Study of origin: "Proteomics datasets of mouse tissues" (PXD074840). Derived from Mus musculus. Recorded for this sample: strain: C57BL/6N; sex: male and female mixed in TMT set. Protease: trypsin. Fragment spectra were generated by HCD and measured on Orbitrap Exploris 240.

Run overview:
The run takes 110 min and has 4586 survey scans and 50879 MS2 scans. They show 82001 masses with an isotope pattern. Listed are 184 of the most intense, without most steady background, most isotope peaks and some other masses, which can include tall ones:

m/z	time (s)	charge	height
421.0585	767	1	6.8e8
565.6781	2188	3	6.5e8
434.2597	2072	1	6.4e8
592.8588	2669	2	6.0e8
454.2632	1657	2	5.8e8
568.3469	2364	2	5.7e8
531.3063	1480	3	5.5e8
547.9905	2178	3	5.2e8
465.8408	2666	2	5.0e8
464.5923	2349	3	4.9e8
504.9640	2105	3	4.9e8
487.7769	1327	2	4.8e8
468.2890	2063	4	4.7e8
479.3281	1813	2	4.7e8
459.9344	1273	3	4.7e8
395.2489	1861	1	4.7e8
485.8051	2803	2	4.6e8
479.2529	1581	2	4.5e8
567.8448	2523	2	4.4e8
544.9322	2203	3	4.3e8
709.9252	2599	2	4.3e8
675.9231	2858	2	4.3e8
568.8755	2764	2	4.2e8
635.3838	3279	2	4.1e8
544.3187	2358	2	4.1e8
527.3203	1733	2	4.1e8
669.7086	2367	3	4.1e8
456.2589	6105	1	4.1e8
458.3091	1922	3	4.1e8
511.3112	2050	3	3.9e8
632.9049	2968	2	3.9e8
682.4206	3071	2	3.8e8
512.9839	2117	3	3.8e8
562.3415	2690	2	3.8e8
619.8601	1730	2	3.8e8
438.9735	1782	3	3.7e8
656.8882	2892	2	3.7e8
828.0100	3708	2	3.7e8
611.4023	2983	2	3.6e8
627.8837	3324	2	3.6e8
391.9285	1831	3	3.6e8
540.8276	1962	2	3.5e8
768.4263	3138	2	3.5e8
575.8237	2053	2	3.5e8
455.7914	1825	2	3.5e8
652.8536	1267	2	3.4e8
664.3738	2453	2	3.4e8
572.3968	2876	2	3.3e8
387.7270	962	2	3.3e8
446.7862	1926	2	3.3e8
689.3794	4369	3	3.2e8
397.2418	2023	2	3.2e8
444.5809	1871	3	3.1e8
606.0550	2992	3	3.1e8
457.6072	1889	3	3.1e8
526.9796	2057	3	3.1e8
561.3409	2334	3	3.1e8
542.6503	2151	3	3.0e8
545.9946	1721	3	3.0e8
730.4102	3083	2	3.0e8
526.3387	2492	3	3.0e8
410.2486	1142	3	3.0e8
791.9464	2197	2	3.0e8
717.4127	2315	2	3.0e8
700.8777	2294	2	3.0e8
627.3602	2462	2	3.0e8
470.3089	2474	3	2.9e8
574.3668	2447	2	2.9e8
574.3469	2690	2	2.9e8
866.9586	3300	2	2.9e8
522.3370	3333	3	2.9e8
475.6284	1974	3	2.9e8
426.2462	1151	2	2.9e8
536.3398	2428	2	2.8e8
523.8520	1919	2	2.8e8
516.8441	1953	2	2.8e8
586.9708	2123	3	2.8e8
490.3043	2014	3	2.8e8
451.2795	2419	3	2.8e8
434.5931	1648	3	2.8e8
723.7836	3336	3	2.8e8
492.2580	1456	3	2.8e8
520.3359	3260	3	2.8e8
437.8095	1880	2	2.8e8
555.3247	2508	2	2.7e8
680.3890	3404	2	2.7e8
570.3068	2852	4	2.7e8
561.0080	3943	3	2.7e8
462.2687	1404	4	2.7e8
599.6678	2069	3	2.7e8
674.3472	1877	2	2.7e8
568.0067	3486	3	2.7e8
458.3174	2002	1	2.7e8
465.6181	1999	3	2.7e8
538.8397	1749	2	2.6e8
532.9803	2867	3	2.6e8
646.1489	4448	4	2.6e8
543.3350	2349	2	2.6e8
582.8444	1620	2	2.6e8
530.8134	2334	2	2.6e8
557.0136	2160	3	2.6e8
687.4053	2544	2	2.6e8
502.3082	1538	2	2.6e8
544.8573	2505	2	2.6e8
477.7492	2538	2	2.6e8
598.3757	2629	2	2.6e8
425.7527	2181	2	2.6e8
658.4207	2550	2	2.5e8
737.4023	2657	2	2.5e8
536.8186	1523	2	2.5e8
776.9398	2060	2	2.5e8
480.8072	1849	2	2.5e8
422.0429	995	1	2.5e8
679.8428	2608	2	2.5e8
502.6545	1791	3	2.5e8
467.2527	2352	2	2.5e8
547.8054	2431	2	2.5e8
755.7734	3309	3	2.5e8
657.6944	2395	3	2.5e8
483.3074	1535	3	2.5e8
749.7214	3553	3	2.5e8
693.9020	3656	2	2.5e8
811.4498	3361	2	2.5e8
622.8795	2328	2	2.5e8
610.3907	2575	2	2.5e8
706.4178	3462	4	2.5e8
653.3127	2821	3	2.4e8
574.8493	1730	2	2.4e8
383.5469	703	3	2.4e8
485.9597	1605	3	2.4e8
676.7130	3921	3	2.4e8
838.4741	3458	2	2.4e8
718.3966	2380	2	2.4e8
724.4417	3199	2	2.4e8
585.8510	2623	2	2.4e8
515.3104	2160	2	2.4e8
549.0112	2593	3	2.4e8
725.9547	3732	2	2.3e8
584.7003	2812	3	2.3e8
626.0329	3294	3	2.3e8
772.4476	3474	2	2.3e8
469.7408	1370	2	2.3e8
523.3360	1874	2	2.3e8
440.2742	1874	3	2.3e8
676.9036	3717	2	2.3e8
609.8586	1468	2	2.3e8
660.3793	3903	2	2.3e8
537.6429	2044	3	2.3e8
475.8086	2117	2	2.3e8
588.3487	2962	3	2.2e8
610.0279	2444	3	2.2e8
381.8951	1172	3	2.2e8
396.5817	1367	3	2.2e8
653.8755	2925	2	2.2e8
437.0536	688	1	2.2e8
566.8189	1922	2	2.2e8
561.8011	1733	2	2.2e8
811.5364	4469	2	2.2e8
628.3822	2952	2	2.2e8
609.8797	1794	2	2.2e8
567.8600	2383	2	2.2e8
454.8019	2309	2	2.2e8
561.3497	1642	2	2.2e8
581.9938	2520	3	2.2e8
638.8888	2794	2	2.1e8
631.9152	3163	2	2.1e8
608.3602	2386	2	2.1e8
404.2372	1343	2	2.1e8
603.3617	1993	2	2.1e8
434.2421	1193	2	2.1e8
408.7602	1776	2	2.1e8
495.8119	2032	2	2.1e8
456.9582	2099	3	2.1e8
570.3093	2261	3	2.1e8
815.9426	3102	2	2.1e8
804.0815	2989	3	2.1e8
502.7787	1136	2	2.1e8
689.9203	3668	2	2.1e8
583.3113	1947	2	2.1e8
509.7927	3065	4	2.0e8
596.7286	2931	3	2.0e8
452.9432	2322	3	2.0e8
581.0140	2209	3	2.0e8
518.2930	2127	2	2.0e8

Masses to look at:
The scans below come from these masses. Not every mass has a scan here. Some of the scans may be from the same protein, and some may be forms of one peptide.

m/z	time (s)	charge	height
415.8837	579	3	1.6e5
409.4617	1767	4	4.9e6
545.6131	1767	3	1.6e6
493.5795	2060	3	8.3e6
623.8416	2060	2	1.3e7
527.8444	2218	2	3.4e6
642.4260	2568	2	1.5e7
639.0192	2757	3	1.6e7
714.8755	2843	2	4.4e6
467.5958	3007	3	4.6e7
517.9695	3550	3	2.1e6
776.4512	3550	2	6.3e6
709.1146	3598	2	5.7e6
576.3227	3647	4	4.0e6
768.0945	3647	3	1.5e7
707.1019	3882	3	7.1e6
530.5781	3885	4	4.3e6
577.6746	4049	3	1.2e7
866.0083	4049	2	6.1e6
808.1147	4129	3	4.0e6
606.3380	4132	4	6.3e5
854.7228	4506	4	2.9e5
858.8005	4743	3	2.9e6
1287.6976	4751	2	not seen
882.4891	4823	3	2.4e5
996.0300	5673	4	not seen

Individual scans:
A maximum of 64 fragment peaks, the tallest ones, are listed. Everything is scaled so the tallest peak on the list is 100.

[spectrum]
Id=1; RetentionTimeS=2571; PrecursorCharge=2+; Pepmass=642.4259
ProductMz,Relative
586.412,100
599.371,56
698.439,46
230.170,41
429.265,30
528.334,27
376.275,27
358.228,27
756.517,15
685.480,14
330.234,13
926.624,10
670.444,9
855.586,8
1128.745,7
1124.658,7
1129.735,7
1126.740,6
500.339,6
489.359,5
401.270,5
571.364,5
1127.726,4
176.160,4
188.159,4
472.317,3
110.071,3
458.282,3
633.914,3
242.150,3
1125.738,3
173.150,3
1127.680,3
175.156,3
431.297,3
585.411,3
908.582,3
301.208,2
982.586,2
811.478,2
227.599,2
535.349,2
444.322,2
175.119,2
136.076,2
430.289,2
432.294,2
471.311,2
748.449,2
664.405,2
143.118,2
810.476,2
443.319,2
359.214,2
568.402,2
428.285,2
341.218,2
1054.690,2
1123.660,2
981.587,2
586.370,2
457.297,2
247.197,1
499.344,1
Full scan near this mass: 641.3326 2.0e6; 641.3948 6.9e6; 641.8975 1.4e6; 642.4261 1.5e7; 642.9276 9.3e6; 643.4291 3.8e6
Peak annotations: 230.170 tag ion, 242.150 int(AVA), 330.234 a1+, 341.218 int(AVAV), 358.228 b1+, 376.275 y1+, 401.270 a2+, 429.265 b2+, 489.359 y2+, 500.339 a3+, 528.334 b3+, 568.402 y3-H2O+, 586.412 y3+, 599.371 b4+, 633.914 precursor-NH3++, 670.444 a5+, 685.480 y4+, 698.439 b5+, 756.517 y5+, 855.586 y6+, 908.582 b7+, 926.624 y7+
Suggested sequence: [TMT6plex]-QAVAVPLK[TMT6plex], 0.99
Protein: Formimidoyltransferase-cyclodeaminase (Ftcd, Q91XD4)

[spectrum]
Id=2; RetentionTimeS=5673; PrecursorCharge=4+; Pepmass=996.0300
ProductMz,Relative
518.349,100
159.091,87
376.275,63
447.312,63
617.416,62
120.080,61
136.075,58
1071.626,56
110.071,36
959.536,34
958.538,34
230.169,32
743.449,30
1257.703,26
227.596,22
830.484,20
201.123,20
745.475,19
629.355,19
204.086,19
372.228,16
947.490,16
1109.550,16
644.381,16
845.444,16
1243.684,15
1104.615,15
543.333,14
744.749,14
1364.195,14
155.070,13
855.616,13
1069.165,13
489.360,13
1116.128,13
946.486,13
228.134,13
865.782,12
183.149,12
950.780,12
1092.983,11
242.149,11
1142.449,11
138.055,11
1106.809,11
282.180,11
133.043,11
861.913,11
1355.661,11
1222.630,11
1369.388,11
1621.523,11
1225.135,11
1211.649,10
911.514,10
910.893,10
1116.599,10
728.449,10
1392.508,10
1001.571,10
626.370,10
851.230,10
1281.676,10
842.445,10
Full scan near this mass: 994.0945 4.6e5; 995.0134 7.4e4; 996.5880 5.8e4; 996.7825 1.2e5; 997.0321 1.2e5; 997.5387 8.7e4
Peak annotations: 110.071 immonium H, 133.043 immonium C(cam), 159.091 immonium W, 201.123 int(TV), 228.134 int(NL), 230.169 tag ion, 242.149 int(QL), 282.180 int(PAL), 376.275 y1+, 447.312 y2+, 518.349 y3+, 543.333 b3+, 617.416 y4+, 626.370 b4-H2O+, 644.381 b4+, 728.449 y5-NH3+, 743.449 b5+, 745.475 y5+, 830.484 b6+, 958.538 b7+, 959.536 b7+ 13C, 1071.626 b8+, 1257.703 b9+
Suggested sequence: [TMT6plex]-LAETVSQLWPALQELAHC[Carbamidomethyl]GNLSC[Carbamidomethyl]LSDLQVAAK[TMT6plex], 0.90
Protein: Formimidoyltransferase-cyclodeaminase (Ftcd, Q91XD4)

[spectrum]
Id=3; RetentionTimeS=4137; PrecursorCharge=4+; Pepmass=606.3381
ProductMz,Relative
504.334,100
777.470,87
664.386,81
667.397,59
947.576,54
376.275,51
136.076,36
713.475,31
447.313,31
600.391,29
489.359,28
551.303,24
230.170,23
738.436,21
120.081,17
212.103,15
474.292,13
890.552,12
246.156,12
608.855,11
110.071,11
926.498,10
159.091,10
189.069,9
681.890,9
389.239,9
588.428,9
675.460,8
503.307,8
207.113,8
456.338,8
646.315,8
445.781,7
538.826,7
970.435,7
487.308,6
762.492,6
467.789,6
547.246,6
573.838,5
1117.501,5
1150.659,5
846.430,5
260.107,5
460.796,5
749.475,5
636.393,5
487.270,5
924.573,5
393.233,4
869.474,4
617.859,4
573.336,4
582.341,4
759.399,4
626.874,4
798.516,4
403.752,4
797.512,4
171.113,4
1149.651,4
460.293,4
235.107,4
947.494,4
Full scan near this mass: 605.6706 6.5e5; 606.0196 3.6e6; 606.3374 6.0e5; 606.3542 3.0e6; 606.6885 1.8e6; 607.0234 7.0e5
Peak annotations: 110.071 immonium H, 120.081 immonium F, 230.170 tag ion, 246.156 y2+, 456.338 b2+, 467.789 b6++, 503.307 b7++, 538.826 b8++, 547.246 y5+, 573.336 b9-H2O++, 573.838 b9-H2O++ 13C, 582.341 b9++, 608.855 b10-H2O++, 617.859 b10++, 646.315 y6+, 681.890 b11++, 738.436 b12++, 759.399 y7+, 797.512 b5+, 798.516 b5+ 13C, 846.430 y8+
Suggested sequence: [TMT6plex]-LIPPFHAASAQLTSLVDADAR, 0.99
Protein: Formimidoyltransferase-cyclodeaminase (Ftcd, Q91XD4)
Likely also present: [TMT6plex]-YSALIIGMAYGAK[TMT6plex] (3+, m/z 606.02): 376.275 y1+, 447.313 y2+, 504.334 y3+, 551.303 b3+, 664.386 b4+, 667.397 y4+, 777.470 b5+, 869.474 y6+, 890.552 b6+, 926.498 y7+, 947.576 b7+, 1149.651 b9+

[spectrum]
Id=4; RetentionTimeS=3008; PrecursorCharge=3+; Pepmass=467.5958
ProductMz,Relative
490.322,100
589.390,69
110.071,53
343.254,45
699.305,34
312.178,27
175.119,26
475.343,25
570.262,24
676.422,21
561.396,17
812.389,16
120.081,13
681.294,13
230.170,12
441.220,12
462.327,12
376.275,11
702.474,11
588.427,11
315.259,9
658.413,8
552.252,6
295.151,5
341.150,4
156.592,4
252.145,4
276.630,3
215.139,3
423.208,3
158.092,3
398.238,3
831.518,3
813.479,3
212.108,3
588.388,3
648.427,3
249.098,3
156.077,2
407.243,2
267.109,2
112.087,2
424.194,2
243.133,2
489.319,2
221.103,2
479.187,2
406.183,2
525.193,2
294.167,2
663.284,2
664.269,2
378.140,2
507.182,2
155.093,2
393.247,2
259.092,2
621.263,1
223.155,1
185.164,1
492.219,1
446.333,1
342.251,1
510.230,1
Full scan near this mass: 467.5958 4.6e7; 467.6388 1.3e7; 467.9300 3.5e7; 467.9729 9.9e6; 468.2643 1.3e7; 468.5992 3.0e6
Peak annotations: 110.071 immonium H, 112.087 immonium R-NH3, 120.081 immonium F, 156.592 y2++, 158.092 y1-NH3+, 175.119 y1+, 212.108 y3-H2O++, 215.139 int(LE-CO), 230.170 tag ion, 243.133 int(LE), 249.098 int(EH-H2O), 259.092 int(EE), 267.109 int(EH), 276.630 y4-H2O++, 294.167 y2-H2O+, 295.151 y2-NH3+, 312.178 y2+, 315.259 a1+, 341.150 y5-H2O++, 343.254 b1+, 423.208 y3-H2O+, 424.194 y3-NH3+, 441.220 y3+, 462.327 a2+, 490.322 b2+, 525.193 int(EEEH), 552.252 y4-H2O+, 561.396 a3+, 570.262 y4+, 589.390 b3+, 681.294 y5-H2O+, 699.305 y5+, 702.474 b4+, 812.389 y6+, 831.518 b5+
Suggested sequence: [TMT6plex]-LFVLEEEHR, 0.99
Protein: Formimidoyltransferase-cyclodeaminase (Ftcd, Q91XD4)

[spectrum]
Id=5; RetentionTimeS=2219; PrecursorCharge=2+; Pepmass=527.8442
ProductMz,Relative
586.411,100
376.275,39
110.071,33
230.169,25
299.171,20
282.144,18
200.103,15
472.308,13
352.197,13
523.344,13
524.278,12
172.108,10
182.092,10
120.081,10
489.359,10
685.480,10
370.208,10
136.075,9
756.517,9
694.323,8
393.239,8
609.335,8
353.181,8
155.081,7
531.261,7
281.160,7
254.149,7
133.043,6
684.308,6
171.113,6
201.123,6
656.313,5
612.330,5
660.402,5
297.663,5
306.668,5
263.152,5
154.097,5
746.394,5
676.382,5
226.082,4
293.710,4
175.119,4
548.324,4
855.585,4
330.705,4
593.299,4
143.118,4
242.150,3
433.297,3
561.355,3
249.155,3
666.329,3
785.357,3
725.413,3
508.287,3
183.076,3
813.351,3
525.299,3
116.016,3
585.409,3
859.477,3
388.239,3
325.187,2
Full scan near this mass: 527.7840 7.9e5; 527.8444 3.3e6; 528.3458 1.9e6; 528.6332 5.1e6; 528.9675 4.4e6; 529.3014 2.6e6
Against scan 1, the neutral mass is about 229.16 Da lighter. Shared peaks include scan 1's y1+, y2+, y3+, y4+, y5+ and y6+. Shifted by that mass: scan 1's b2+ to 200.103, b3+ to 299.171, b4+ to 370.208.
Peak annotations: 143.118 int(AV-CO), 171.113 int(AV), 172.108 a2+, 182.092 b2-H2O+, 183.076 b2-NH3+, 200.103 b2+, 230.169 tag ion, 242.150 int(AVA), 281.160 b3-H2O+, 282.144 b3-NH3+, 299.171 b3+, 352.197 b4-H2O+, 353.181 b4-NH3+, 370.208 b4+, 376.275 y1+, 489.359 y2+, 548.324 b6-H2O+, 586.411 y3+, 685.480 y4+, 756.517 y5+, 855.585 y6+
Suggested sequence: QAVAVPLK[TMT6plex], 0.99
Protein: Formimidoyltransferase-cyclodeaminase (Ftcd, Q91XD4)

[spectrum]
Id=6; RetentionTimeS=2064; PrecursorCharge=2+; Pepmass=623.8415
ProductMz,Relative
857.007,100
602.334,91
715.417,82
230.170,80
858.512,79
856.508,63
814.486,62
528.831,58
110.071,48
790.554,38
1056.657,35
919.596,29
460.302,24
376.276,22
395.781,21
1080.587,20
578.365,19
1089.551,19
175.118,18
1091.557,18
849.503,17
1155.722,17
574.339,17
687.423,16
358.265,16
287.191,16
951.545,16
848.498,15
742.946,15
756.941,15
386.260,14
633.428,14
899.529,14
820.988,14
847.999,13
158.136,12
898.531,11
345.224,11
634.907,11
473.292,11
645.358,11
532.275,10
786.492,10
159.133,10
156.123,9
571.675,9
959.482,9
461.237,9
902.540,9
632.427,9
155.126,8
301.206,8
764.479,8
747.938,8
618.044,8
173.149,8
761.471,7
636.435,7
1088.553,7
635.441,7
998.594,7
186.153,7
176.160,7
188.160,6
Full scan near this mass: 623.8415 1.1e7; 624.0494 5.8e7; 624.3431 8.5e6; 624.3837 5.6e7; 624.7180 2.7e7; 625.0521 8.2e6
Peak annotations: 175.118 y1+, 230.170 tag ion, 301.206 b1+, 345.224 y3+, 461.237 b2+, 532.275 b3+, 645.358 b4+, 959.482 b7+
Suggested sequence: [TMT6plex]-AC[Carbamidomethyl]ALQEGLR, 0.99
Protein: Formimidoyltransferase-cyclodeaminase (Ftcd, Q91XD4)
Likely also present: [TMT6plex]-GVSEIVHEGK[TMT6plex]K[TMT6plex] (3+, m/z 624.05): 376.276 y1+, 386.260 b2+, 473.292 b3+, 602.334 b4+, 715.417 b5+, 790.554 y3+, 814.486 b6+, 919.596 y4+, 951.545 b7+, 1056.657 y5+, 1080.587 b8+, 1155.722 y6+

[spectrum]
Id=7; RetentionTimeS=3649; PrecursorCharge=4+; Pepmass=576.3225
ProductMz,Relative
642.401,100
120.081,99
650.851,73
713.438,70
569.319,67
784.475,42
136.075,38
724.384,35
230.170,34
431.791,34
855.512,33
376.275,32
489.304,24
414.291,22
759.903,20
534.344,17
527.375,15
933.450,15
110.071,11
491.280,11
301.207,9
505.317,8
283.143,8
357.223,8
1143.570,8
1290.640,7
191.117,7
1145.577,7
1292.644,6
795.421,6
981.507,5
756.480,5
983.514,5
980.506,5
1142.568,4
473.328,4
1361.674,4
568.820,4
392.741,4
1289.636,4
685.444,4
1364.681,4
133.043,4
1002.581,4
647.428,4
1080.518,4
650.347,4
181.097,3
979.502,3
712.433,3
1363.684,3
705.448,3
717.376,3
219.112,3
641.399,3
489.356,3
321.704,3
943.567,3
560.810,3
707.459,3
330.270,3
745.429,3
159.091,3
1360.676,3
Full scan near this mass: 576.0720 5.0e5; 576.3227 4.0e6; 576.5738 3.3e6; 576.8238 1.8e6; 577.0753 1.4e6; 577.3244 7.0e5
Peak annotations: 120.081 immonium F, 133.043 immonium C(cam), 136.075 immonium Y, 191.117 int(AF-CO), 219.112 int(AF), 230.170 tag ion, 301.207 b1+, 376.275 y1+, 414.291 b2+, 431.791 y3++, 489.304 y4++, 505.317 y2+, 527.375 b3+, 560.810 y5-NH3++, 569.319 y5++, 642.401 b4+, 650.851 y6++, 685.444 a5+, 713.438 b5+, 724.384 y7++, 756.480 a6+, 759.903 y8++, 784.475 b6+, 795.421 y9++, 855.512 b7+, 1002.581 b8+
Suggested sequence: [TMT6plex]-ALLDAAAFYC[Carbamidomethyl]DK[TMT6plex]EK[TMT6plex], 0.99
Protein: Formimidoyltransferase-cyclodeaminase (Ftcd, Q91XD4)

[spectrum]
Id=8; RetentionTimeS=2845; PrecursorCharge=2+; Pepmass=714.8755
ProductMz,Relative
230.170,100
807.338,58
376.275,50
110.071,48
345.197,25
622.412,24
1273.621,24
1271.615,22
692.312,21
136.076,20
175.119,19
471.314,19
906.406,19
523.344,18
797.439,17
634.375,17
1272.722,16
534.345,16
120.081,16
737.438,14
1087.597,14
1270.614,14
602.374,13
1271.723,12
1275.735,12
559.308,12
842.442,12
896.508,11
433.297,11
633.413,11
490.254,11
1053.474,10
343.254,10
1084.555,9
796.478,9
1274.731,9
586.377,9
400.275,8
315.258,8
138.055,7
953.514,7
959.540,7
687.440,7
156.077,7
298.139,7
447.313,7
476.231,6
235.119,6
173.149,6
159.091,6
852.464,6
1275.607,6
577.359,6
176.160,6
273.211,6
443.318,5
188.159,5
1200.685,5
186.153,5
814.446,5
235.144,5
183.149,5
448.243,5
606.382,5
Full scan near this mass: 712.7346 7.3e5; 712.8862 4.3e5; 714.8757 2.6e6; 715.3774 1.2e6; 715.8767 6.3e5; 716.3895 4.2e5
Peak annotations: 120.081 immonium F, 230.170 tag ion, 345.197 b1+, 376.275 y1+, 448.243 a2+, 523.344 y2+, 622.412 y3+, 692.312 b4+, 737.438 y4+, 807.338 b5+, 852.464 y5+, 906.406 b6+, 953.514 y6+, 1053.474 b7+, 1084.555 y7+
Suggested sequence: [TMT6plex]-DMTDDVFK[TMT6plex], 0.99
Protein: Formimidoyltransferase-cyclodeaminase (Ftcd, Q91XD4)

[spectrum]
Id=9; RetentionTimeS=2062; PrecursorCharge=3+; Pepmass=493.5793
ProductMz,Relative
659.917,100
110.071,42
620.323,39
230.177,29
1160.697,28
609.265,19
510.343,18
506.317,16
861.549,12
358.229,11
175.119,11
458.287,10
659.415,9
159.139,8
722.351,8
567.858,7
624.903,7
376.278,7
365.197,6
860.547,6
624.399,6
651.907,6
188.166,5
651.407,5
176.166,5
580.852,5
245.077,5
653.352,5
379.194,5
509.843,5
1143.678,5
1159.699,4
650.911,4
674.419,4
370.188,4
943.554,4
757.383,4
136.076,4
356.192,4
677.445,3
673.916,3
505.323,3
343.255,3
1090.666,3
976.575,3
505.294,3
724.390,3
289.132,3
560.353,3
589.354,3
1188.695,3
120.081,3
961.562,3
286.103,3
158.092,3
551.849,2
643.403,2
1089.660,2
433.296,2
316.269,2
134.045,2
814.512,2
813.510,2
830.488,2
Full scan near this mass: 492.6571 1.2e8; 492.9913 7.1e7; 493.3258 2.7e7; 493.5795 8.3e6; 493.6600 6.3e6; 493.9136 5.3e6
Peak annotations: 110.071 immonium H, 120.081 immonium F, 158.092 y1-NH3+, 175.119 y1+, 289.132 y2-NH3+, 358.229 b1+, 370.188 b4-H2O++, 379.194 b4++, 505.294 b2+, 609.265 y5+, 620.323 b3+, 722.351 y6+, 757.383 b4+
Suggested sequence: [TMT6plex]-QFDHLDSTMR, 0.99
Protein: Formimidoyltransferase-cyclodeaminase (Ftcd, Q91XD4)

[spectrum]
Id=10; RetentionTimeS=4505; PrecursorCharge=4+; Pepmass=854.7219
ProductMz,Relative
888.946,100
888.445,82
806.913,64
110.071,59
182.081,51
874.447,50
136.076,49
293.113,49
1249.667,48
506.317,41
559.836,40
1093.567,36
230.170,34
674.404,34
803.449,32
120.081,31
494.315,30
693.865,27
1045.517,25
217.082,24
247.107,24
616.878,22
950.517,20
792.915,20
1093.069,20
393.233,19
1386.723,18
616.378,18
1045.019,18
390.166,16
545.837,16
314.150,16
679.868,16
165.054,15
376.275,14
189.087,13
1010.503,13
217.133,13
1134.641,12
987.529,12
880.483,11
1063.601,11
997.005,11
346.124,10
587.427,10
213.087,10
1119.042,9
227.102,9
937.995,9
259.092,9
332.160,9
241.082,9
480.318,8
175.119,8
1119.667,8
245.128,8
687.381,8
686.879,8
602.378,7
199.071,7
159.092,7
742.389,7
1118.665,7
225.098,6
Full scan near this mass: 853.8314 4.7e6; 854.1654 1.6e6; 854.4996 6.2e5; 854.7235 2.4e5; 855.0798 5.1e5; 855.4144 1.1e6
Peak annotations: 159.092 immonium W, 230.170 tag ion, 376.275 y1+, 494.315 b5++, 559.836 b6++, 587.427 b1+, 616.378 b7++, 616.878 b7++ 13C, 674.404 y4+, 686.879 y10++, 687.381 y10++ 13C, 1093.069 y17++, 1093.567 y17++ 13C, 1118.665 b6+, 1119.667 b6+ 13C
Suggested sequence: [TMT6plex]-K[TMT6plex]PTTTMIPDVDC[Carbamidomethyl]LLWAIGRDPNSK[TMT6plex], 0.90
Protein: Glutathione reductase, mitochondrial (Gsr, P47791)

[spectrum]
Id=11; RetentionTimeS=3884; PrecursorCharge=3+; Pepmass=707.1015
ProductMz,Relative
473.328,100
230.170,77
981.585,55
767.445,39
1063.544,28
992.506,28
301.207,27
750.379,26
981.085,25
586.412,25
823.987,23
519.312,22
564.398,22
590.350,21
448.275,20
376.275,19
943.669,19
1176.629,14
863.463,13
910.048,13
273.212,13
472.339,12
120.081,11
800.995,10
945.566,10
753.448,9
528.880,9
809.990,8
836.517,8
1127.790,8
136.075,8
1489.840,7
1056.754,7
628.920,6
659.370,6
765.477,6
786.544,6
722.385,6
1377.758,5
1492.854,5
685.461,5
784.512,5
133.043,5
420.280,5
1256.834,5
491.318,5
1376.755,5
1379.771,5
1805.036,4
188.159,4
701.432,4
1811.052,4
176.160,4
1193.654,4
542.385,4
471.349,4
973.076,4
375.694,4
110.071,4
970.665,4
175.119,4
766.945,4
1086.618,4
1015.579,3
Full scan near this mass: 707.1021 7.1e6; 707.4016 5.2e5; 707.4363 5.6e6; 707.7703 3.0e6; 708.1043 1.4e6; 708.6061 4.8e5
Peak annotations: 120.081 immonium F, 133.043 immonium C(cam), 230.170 tag ion, 273.212 a1+, 301.207 b1+, 376.275 y1+, 420.280 a2+, 448.275 b2+, 471.349 int(IK[TMT6plex]), 472.339 y4++, 473.328 y2+, 491.318 a3+, 519.312 b3+, 528.880 y5++, 542.385 int(AIK[TMT6plex]), 564.398 y6++, 586.412 y3+, 590.350 b4+, 628.920 y7++, 685.461 y8++, 701.432 precursor-NH3+++, 722.385 a5+, 750.379 b5+, 765.477 y9++, 767.445 b10++, 800.995 y10++, 823.987 b11++, 836.517 y11++, 863.463 b6+, 910.048 y12++, 943.669 y4+, 992.506 b7+, 1056.754 y5+, 1063.544 b8+, 1127.790 y6+, 1176.629 b9+, 1256.834 y7+
Suggested sequence: [TMT6plex]-AFAAC[Carbamidomethyl]LEAIK[TMT6plex]LPK[TMT6plex], 0.99
Protein: Formimidoyltransferase-cyclodeaminase (Ftcd, Q91XD4)

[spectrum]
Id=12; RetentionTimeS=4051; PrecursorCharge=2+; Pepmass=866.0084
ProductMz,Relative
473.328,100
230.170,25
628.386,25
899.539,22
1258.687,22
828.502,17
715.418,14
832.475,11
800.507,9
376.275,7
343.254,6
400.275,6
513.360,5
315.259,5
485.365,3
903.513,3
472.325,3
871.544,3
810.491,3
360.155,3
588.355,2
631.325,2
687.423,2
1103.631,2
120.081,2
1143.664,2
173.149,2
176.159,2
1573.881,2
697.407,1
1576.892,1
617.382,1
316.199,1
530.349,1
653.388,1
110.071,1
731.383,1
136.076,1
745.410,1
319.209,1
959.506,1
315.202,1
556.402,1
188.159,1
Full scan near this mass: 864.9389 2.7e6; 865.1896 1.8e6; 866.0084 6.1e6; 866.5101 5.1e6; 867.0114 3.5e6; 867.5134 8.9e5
Peak annotations: 120.081 immonium F, 230.170 tag ion, 315.259 a1+, 343.254 b1+, 360.155 int(PFD), 376.275 y1+, 400.275 b2+, 473.328 y2+, 485.365 a3+, 513.360 b3+, 588.355 y3+, 628.386 b4+, 687.423 a5+, 697.407 b5-H2O+, 715.418 b5+, 800.507 a6+, 810.491 b6-H2O+, 828.502 b6+, 832.475 y5+, 871.544 a7+, 899.539 b7+, 903.513 y6+, 1103.631 y8+, 1143.664 b9+, 1258.687 b10+
Suggested sequence: [TMT6plex]-LGLDSLAPFDPK[TMT6plex], 0.99
Protein: Formimidoyltransferase-cyclodeaminase (Ftcd, Q91XD4)

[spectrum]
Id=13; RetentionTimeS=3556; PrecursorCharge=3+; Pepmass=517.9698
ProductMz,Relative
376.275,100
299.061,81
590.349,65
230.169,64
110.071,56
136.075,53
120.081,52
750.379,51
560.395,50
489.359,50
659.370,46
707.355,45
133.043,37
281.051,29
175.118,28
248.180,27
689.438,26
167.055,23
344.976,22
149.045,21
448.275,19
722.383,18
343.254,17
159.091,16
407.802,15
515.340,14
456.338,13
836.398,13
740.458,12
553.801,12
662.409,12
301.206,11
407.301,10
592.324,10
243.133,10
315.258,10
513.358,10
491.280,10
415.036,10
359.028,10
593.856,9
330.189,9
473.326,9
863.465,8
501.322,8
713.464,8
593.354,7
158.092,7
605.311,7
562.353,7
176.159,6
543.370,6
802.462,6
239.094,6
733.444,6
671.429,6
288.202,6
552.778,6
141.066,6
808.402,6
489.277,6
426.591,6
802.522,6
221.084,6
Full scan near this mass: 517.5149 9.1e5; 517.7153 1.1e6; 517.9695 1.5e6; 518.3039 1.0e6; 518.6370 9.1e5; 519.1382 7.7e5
Compared with scan 11, this peptide measures about 567.40 Da lighter. The peaks in common include scan 11's b1+, b2+, b4+, b5+, b6+ and y1+. Moved by the same mass: that scan's y5+ to 489.359 (y2+ here), y6+ to 560.395 (y3+ here), y7+ to 689.438 (y4+ here).
Peak annotations: 120.081 immonium F, 133.043 immonium C(cam), 230.169 tag ion, 301.206 b1+, 376.275 y1+, 448.275 b2+, 489.359 y2+, 543.370 y3-NH3+, 560.395 y3+, 562.353 a4+, 590.349 b4+, 671.429 y4-H2O+, 689.438 y4+, 722.383 a5+, 750.379 b5+, 802.522 y5+, 863.465 b6+
Suggested sequence: [TMT6plex]-AFAAC[Carbamidomethyl]LEAIK[TMT6plex], 0.99
Protein: Formimidoyltransferase-cyclodeaminase (Ftcd, Q91XD4)

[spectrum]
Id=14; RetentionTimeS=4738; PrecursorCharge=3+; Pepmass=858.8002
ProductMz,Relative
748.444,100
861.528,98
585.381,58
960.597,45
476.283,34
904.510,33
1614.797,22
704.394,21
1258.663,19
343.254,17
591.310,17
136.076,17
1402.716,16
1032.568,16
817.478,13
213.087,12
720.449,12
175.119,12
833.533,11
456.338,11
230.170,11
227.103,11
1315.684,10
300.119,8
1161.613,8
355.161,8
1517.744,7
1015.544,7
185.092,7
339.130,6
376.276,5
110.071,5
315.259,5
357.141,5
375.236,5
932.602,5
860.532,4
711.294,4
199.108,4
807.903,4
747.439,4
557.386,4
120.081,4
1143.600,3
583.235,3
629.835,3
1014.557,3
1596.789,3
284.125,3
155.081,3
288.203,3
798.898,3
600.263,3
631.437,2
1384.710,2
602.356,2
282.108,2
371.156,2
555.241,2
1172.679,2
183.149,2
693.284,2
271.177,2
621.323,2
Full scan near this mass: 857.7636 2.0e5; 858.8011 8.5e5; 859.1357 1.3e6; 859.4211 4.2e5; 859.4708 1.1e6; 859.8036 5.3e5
Peak annotations: 136.076 immonium Y, 155.081 int(GP), 175.119 y1+, 185.092 int(PD-CO), 199.108 int(PE-CO), 213.087 int(PD), 227.103 int(PE), 230.170 tag ion, 271.177 y2-NH3+, 282.108 int(PDS-H2O), 284.125 int(GPE), 288.203 y2+, 300.119 int(PDS), 315.259 a1+, 343.254 b1+, 355.161 int(PEQ), 357.141 int(PDSG), 371.156 int(SGPE), 375.236 y3+, 456.338 b2+, 476.283 y4+, 557.386 a3+, 583.235 int(PDSGPE), 585.381 b3+, 591.310 y5+, 621.323 y11-NH3++, 629.835 y11++, 704.394 y6+, 720.449 a4+, 748.444 b4+, 798.898 y15-H2O++, 807.903 y15++, 817.478 y7+, 833.533 a5+, 861.528 b5+, 904.510 y8+, 932.602 a6+, 960.597 b6+, 1014.557 y9-H2O+, 1015.544 y9-NH3+, 1032.568 y9+, 1143.600 y10-H2O+, 1161.613 y10+, 1172.679 b8+, 1258.663 y11+, 1315.684 y12+, 1384.710 y13-H2O+, 1402.716 y13+, 1517.744 y14+, 1596.789 y15-H2O+, 1614.797 y15+
Suggested sequence: [TMT6plex]-IIEYLVPDSGPEQSLLDTSLR, 0.99
Protein: Formimidoyltransferase-cyclodeaminase (Ftcd, Q91XD4)

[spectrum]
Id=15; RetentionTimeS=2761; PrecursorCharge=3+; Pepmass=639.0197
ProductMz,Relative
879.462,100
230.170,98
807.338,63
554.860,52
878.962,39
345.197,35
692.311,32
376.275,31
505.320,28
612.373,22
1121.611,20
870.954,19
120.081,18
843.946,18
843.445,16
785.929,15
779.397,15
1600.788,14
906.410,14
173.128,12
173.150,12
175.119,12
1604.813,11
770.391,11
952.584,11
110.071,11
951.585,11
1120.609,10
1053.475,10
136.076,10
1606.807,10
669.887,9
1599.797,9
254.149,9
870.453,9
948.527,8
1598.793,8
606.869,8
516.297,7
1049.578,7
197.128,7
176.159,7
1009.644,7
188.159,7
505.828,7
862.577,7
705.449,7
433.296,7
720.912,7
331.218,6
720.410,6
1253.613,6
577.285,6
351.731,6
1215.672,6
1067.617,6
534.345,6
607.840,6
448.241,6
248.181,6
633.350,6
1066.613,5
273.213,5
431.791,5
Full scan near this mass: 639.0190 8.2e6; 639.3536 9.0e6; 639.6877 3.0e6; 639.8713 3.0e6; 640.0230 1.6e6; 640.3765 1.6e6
Compared with scan 8, the neutral mass is about 486.30 Da heavier. Recurring here: that scan's b1+, b4+, b5+, b6+, b7+ and y1+. Shifted by that mass: that scan's y2+ to 1009.644 (y4+ here).
Peak annotations: 120.081 immonium F, 230.170 tag ion, 345.197 b1+, 376.275 y1+, 431.791 y3++, 448.241 a2+, 505.320 y2+, 554.860 y5++, 577.285 b3+, 612.373 y6++, 633.350 precursor-NH3+++, 669.887 y7++, 692.311 b4+, 720.410 y8++, 720.912 y8++ 13C, 770.391 b9++, 785.929 y9++, 807.338 b5+, 862.577 y3+, 906.410 b6+, 1009.644 y4+, 1053.475 b7+
Suggested sequence: [TMT6plex]-DMTDDVFK[TMT6plex]EK[TMT6plex], 0.99
Protein: Formimidoyltransferase-cyclodeaminase (Ftcd, Q91XD4)

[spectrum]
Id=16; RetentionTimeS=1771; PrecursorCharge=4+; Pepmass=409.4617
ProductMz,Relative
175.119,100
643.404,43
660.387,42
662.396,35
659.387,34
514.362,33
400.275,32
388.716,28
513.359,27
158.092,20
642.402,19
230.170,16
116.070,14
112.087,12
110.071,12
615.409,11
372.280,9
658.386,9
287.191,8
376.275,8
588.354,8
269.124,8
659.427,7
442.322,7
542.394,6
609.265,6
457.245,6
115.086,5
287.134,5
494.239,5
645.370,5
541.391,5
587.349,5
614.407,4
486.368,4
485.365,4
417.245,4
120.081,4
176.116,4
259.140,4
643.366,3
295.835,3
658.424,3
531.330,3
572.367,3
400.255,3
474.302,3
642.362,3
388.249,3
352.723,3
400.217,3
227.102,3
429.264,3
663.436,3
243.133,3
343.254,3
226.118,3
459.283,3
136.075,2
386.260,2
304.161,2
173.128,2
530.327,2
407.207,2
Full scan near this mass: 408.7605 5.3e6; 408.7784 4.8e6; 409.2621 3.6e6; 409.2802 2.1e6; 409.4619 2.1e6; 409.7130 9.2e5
Compared with scan 9, the neutral mass is about 156.10 Da heavier. The peaks in common include that scan's y1+ and y5+. Shifted by that mass, divided by the ion's charge: scan 9's b4++ to 457.245 (b5++ here).
Peak annotations: 110.071 immonium H, 112.087 immonium R-NH3, 120.081 immonium F, 158.092 y1-NH3+, 175.119 y1+, 230.170 tag ion, 388.716 b4++, 407.207 y3+, 457.245 b5++, 494.239 y4+, 609.265 y5+
Suggested sequence: [TMT6plex]-RQFDHLDSTMR, 0.99
Protein: Formimidoyltransferase-cyclodeaminase (Ftcd, Q91XD4)

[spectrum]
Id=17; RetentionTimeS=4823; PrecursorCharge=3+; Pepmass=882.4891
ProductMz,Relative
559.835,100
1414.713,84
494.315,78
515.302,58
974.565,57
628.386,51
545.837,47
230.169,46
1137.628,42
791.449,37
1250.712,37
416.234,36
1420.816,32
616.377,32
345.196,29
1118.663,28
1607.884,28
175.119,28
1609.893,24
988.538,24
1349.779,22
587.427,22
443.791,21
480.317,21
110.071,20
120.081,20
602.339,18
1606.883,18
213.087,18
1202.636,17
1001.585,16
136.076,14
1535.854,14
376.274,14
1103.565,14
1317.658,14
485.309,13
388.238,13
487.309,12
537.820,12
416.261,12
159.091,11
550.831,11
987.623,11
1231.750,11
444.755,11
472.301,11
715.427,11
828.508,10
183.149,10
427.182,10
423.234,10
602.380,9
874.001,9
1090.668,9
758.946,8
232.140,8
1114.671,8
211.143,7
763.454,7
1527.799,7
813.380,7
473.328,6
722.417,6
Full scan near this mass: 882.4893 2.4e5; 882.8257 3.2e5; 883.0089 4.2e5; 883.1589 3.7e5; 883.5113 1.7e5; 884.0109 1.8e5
Compared with scan 10, this peptide measures about 770.41 Da lighter. The peaks in common include that scan's b1+, b5++, b6+, b6++ and b7++.
Peak annotations: 159.091 immonium W, 175.119 y1+, 183.149 int(IP-CO), 211.143 int(IP), 213.087 int(PD), 230.169 tag ion, 232.140 y2+, 416.261 y4+, 427.182 int(PDVD), 443.791 b4++, 485.309 b5-H2O++, 494.315 b5++, 550.831 b6-H2O++, 559.835 b6++, 587.427 b1+, 602.339 y5+, 616.377 b7++, 715.427 y6+, 722.417 b9++, 828.508 y7+, 987.623 b5+, 988.538 y8+, 1090.668 a6+, 1103.565 y9+, 1118.663 b6+, 1202.636 y10+, 1231.750 b7+, 1317.658 y11+, 1414.713 y12+, 1527.799 y13+
Suggested sequence: [TMT6plex]-K[TMT6plex]PTTTMIPDVDC[Carbamidomethyl]LLWAIGR, 0.99
Protein: Glutathione reductase, mitochondrial (Gsr, P47791)

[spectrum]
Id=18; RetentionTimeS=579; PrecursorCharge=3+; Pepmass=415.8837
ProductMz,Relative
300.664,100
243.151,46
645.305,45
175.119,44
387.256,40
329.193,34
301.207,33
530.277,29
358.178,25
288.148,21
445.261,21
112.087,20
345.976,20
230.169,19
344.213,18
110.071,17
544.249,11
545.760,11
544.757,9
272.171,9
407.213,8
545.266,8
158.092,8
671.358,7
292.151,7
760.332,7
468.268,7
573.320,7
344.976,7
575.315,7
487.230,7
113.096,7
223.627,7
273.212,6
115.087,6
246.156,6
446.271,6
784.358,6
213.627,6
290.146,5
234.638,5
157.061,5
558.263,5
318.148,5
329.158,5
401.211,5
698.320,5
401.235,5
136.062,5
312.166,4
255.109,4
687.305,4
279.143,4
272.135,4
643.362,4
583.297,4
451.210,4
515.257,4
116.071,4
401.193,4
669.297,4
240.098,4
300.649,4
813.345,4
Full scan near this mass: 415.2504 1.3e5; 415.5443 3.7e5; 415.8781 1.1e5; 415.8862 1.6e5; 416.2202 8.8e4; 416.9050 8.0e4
Peak annotations: 112.087 immonium R-NH3, 158.092 y1-NH3+, 175.119 y1+, 223.627 y3++, 230.169 tag ion, 272.135 y2-H2O+, 279.143 y4-H2O++, 288.148 y4++, 290.146 y2+, 344.213 b1+, 401.193 y6++, 445.261 b2+, 558.263 y4-NH3+, 643.362 a4+, 671.358 b4+, 687.305 y5-NH3+, 784.358 y6-NH3+
Suggested sequence: [TMT6plex]-NTPEERDR, 0.95
Protein: Formimidoyltransferase-cyclodeaminase (Ftcd, Q91XD4)
Likely also present: [TMT6plex]-NADDDRGPR (3+, m/z 415.54): 272.171 y2+, 329.193 y3+, 530.277 b3+, 645.305 b4+, 760.332 b5+

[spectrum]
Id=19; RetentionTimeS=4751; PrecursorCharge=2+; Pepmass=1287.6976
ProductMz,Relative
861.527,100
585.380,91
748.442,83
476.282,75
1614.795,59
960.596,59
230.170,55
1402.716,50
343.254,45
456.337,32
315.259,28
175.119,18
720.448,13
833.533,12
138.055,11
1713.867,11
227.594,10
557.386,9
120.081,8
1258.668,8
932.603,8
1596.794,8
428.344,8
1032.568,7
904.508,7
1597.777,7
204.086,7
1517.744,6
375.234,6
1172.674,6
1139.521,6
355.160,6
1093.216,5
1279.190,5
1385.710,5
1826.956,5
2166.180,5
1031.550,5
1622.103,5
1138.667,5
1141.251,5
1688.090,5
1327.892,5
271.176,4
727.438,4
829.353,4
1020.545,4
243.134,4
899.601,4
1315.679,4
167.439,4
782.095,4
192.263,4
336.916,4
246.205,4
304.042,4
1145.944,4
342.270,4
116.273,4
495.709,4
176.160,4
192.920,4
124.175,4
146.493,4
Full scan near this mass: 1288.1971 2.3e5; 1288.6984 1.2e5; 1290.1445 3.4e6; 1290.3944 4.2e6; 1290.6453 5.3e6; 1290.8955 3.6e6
The same neutral mass as scan 14, at another charge and at about the same time. Shared peaks include scan 14's y4+, y8+, y9+, y11+, y12+, y13+, y14+ and y15+.
Peak annotations: 175.119 y1+, 230.170 tag ion, 243.134 int(IE), 271.176 y2-NH3+, 315.259 a1+, 343.254 b1+, 355.160 int(PEQ), 375.234 y3+, 428.344 a2+, 456.337 b2+, 476.282 y4+, 557.386 a3+, 585.380 b3+, 720.448 a4+, 748.442 b4+, 833.533 a5+, 861.527 b5+, 904.508 y8+, 932.603 a6+, 960.596 b6+, 1032.568 y9+, 1172.674 b8+, 1258.668 y11+, 1279.190 precursor-NH3++, 1315.679 y12+, 1402.716 y13+, 1517.744 y14+, 1596.794 y15-H2O+, 1597.777 y15-NH3+, 1614.795 y15+, 1713.867 y16+, 1826.956 y17+
Suggested sequence: [TMT6plex]-IIEYLVPDSGPEQSLLDTSLR, 0.99
Protein: Formimidoyltransferase-cyclodeaminase (Ftcd, Q91XD4)

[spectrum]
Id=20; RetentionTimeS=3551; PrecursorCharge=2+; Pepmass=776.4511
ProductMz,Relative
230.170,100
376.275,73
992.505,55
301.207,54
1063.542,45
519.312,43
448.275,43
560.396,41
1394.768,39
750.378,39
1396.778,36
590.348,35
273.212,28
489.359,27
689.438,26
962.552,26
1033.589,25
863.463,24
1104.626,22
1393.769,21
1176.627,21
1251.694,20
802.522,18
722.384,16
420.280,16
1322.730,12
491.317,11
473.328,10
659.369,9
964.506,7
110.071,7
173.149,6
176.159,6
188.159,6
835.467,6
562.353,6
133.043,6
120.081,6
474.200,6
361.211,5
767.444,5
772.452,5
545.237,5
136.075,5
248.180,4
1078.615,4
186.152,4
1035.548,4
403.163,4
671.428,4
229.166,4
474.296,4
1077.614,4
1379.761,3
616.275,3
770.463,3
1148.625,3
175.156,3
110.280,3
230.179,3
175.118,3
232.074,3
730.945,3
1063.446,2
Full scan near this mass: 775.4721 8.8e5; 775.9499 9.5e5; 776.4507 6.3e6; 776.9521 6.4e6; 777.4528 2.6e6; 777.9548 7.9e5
Same neutral mass as scan 13, at another charge and at about the same time. Recurring here: that scan's b4+, b5+, b6+, y1+, y2+, y3+, y4+ and y5+.
Peak annotations: 120.081 immonium F, 133.043 immonium C(cam), 230.170 tag ion, 232.074 int(AC[Carbamidomethyl]), 273.212 a1+, 301.207 b1+, 376.275 y1+, 403.163 int(C[Carbamidomethyl]LE), 420.280 a2+, 448.275 b2+, 474.200 int(AC[Carbamidomethyl]LE), 489.359 y2+, 491.317 a3+, 519.312 b3+, 560.396 y3+, 562.353 a4+, 590.348 b4+, 671.428 y4-H2O+, 689.438 y4+, 722.384 a5+, 750.378 b5+, 767.444 precursor-H2O++, 802.522 y5+, 835.467 a6+, 863.463 b6+, 962.552 y6+, 964.506 a7+, 992.505 b7+, 1033.589 y7+, 1035.548 a8+, 1063.542 b8+, 1104.626 y8+, 1148.625 a9+, 1176.627 b9+, 1251.694 y9+
Suggested sequence: [TMT6plex]-AFAAC[Carbamidomethyl]LEAIK[TMT6plex], 0.99
Protein: Formimidoyltransferase-cyclodeaminase (Ftcd, Q91XD4)

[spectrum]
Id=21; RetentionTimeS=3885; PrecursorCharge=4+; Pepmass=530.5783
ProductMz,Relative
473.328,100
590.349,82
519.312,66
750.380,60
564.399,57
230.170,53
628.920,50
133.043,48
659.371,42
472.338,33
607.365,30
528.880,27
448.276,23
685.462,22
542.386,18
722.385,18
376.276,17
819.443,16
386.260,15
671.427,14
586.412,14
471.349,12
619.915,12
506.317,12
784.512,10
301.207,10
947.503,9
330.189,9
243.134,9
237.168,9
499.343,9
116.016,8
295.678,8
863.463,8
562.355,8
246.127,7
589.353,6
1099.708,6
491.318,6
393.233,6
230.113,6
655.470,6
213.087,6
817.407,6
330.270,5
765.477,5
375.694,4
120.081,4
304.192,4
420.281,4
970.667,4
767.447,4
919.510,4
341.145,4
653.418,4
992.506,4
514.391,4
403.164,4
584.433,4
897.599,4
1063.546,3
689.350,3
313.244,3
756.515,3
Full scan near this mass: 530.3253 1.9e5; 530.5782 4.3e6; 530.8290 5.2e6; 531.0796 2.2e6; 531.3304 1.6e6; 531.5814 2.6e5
Same neutral mass as scan 11, in a different charge state and at about the same time. The peaks in common include scan 11's y2+, y3+, y4++, y5++, y6++, y7++, y8++ and y9++.
Peak annotations: 120.081 immonium F, 133.043 immonium C(cam), 230.170 tag ion, 237.168 y2++, 243.134 int(LE), 301.207 b1+, 376.276 y1+, 403.164 int(C[Carbamidomethyl]LE), 420.281 a2+, 448.276 b2+, 471.349 int(IK[TMT6plex]), 472.338 y4++, 473.328 y2+, 491.318 a3+, 519.312 b3+, 528.880 y5++, 542.386 int(AIK[TMT6plex]), 562.355 a4+, 564.399 y6++, 584.433 int(IK[TMT6plex]L), 586.412 y3+, 590.349 b4+, 619.915 y7-H2O++, 628.920 y7++, 655.470 int(AIK[TMT6plex]L), 671.427 int(EAIK[TMT6plex]), 685.462 y8++, 722.385 a5+, 750.380 b5+, 765.477 y9++, 767.447 b10++, 863.463 b6+, 992.506 b7+, 1063.546 b8+
Suggested sequence: [TMT6plex]-AFAAC[Carbamidomethyl]LEAIK[TMT6plex]LPK[TMT6plex], 0.99
Protein: Formimidoyltransferase-cyclodeaminase (Ftcd, Q91XD4)

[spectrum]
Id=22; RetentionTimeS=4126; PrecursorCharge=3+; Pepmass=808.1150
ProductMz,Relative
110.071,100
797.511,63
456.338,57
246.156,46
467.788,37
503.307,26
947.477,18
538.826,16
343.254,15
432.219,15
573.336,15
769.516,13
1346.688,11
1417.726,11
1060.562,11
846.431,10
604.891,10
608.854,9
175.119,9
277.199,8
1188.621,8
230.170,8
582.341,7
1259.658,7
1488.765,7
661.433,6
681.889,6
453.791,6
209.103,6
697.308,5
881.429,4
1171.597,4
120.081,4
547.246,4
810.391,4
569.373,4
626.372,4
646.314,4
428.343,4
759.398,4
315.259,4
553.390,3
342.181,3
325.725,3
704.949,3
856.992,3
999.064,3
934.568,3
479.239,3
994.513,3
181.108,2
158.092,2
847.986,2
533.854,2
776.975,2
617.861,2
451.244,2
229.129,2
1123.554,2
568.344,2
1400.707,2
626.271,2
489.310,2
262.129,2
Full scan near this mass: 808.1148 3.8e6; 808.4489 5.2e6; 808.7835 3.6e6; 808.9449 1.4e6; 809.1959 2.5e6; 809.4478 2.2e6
Same neutral mass as scan 3, at another charge and at about the same time. The peaks in common include that scan's b9++, b10++, b11++, y2+, y5+, y6+, y7+ and y8+.
Peak annotations: 110.071 immonium H, 120.081 immonium F, 158.092 y1-NH3+, 175.119 y1+, 181.108 int(HA-CO), 209.103 int(HA), 229.129 y2-NH3+, 230.170 tag ion, 246.156 y2+, 315.259 a1+, 342.181 int(PPF), 343.254 b1+, 428.343 a2+, 432.219 y4+, 456.338 b2+, 467.788 b6++, 479.239 int(PPFH), 503.307 b7++, 538.826 b8++, 547.246 y5+, 553.390 b3+, 573.336 b9-H2O++, 582.341 b9++, 608.854 b10-H2O++, 617.861 b10++, 646.314 y6+, 681.889 b11++, 759.398 y7+, 769.516 a5+, 797.511 b5+, 846.431 y8+, 934.568 b6+, 947.477 y9+, 1060.562 y10+, 1171.597 y11-NH3+, 1188.621 y11+, 1259.658 y12+, 1346.688 y13+, 1400.707 y14-NH3+, 1417.726 y14+, 1488.765 y15+
Suggested sequence: [TMT6plex]-LIPPFHAASAQLTSLVDADAR, 0.99
Protein: Formimidoyltransferase-cyclodeaminase (Ftcd, Q91XD4)
Likely also present: [TMT6plex]-SPK[TMT6plex]PVVAAISGSC[Carbamidomethyl]LGGGLELAIAC[Carbamidomethyl]QYR (4+, m/z 808.94): 626.271 y4+, 697.308 y5+, 810.391 y6+, 881.429 y7+, 994.513 y8+, 1123.554 y9+

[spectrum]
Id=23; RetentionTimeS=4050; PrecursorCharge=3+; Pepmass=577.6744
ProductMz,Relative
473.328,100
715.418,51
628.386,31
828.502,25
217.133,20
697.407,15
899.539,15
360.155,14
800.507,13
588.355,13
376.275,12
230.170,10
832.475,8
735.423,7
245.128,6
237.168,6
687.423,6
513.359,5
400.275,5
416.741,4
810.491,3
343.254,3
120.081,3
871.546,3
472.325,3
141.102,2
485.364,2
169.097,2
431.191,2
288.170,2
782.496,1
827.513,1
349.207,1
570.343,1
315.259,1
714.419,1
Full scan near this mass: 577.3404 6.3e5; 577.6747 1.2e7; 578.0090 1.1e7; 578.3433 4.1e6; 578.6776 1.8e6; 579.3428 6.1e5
The same neutral mass as scan 12, at another charge and at about the same time. Recurring here: that scan's b4+, b5+, b6+, b7+, y1+, y2+, y3+ and y5+.
Peak annotations: 120.081 immonium F, 141.102 int(AP-CO), 169.097 int(AP), 217.133 int(PF-CO), 230.170 tag ion, 237.168 y2++, 245.128 int(PF), 315.259 a1+, 343.254 b1+, 360.155 int(PFD), 376.275 y1+, 400.275 b2+, 416.741 y5++, 431.191 int(APFD), 473.328 y2+, 485.364 a3+, 513.359 b3+, 570.343 y3-H2O+, 588.355 y3+, 628.386 b4+, 687.423 a5+, 697.407 b5-H2O+, 715.418 b5+, 735.423 y4+, 800.507 a6+, 810.491 b6-H2O+, 828.502 b6+, 832.475 y5+, 871.546 a7+, 899.539 b7+
Suggested sequence: [TMT6plex]-LGLDSLAPFDPK[TMT6plex], 0.99
Protein: Formimidoyltransferase-cyclodeaminase (Ftcd, Q91XD4)

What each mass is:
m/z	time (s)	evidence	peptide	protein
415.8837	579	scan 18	[TMT6plex]-NTPEERDR	Ftcd
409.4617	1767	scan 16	[TMT6plex]-RQFDHLDSTMR	Ftcd
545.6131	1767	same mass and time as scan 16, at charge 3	[TMT6plex]-RQFDHLDSTMR	Ftcd
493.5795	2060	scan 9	[TMT6plex]-QFDHLDSTMR	Ftcd
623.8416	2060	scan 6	[TMT6plex]-AC[Carbamidomethyl]ALQEGLR	Ftcd
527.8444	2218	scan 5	QAVAVPLK[TMT6plex]	Ftcd
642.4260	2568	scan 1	[TMT6plex]-QAVAVPLK[TMT6plex]	Ftcd
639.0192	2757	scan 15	[TMT6plex]-DMTDDVFK[TMT6plex]EK[TMT6plex]	Ftcd
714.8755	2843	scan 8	[TMT6plex]-DMTDDVFK[TMT6plex]	Ftcd
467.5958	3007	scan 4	[TMT6plex]-LFVLEEEHR	Ftcd
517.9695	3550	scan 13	[TMT6plex]-AFAAC[Carbamidomethyl]LEAIK[TMT6plex]	Ftcd
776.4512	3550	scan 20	[TMT6plex]-AFAAC[Carbamidomethyl]LEAIK[TMT6plex]	Ftcd
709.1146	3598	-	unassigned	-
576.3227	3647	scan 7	[TMT6plex]-ALLDAAAFYC[Carbamidomethyl]DK[TMT6plex]EK[TMT6plex]	Ftcd
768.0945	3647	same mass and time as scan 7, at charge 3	[TMT6plex]-ALLDAAAFYC[Carbamidomethyl]DK[TMT6plex]EK[TMT6plex]	Ftcd
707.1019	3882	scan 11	[TMT6plex]-AFAAC[Carbamidomethyl]LEAIK[TMT6plex]LPK[TMT6plex]	Ftcd
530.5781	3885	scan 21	[TMT6plex]-AFAAC[Carbamidomethyl]LEAIK[TMT6plex]LPK[TMT6plex]	Ftcd
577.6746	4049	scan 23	[TMT6plex]-LGLDSLAPFDPK[TMT6plex]	Ftcd
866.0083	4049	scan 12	[TMT6plex]-LGLDSLAPFDPK[TMT6plex]	Ftcd
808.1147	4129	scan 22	[TMT6plex]-LIPPFHAASAQLTSLVDADAR	Ftcd
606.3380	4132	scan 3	[TMT6plex]-LIPPFHAASAQLTSLVDADAR	Ftcd
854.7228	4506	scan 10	[TMT6plex]-K[TMT6plex]PTTTMIPDVDC[Carbamidomethyl]LLWAIGRDPNSK[TMT6plex]	Gsr
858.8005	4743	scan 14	[TMT6plex]-IIEYLVPDSGPEQSLLDTSLR	Ftcd
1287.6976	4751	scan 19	[TMT6plex]-IIEYLVPDSGPEQSLLDTSLR	Ftcd
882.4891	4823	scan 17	[TMT6plex]-K[TMT6plex]PTTTMIPDVDC[Carbamidomethyl]LLWAIGR	Gsr
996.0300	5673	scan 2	[TMT6plex]-LAETVSQLWPALQELAHC[Carbamidomethyl]GNLSC[Carbamidomethyl]LSDLQVAAK[TMT6plex]	Ftcd

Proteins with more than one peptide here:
- Scans 1, 2, 3, 4, 5, 6, 7, 8, 9, 11, 12, 13, 14, 15, 16, 18, 19, 20, 21, 22 and 23: 15 peptides of Formimidoyltransferase-cyclodeaminase (Ftcd, Q91XD4). These scans cover residues 277-299, 307-318, 321-341, 382-392, 394-435, 437-485 and 504-513 of its 541 residues.
- Scans 10 and 17: 2 peptides of Glutathione reductase, mitochondrial (Gsr, P47791). These scans cover residues 295-318 of its 500 residues.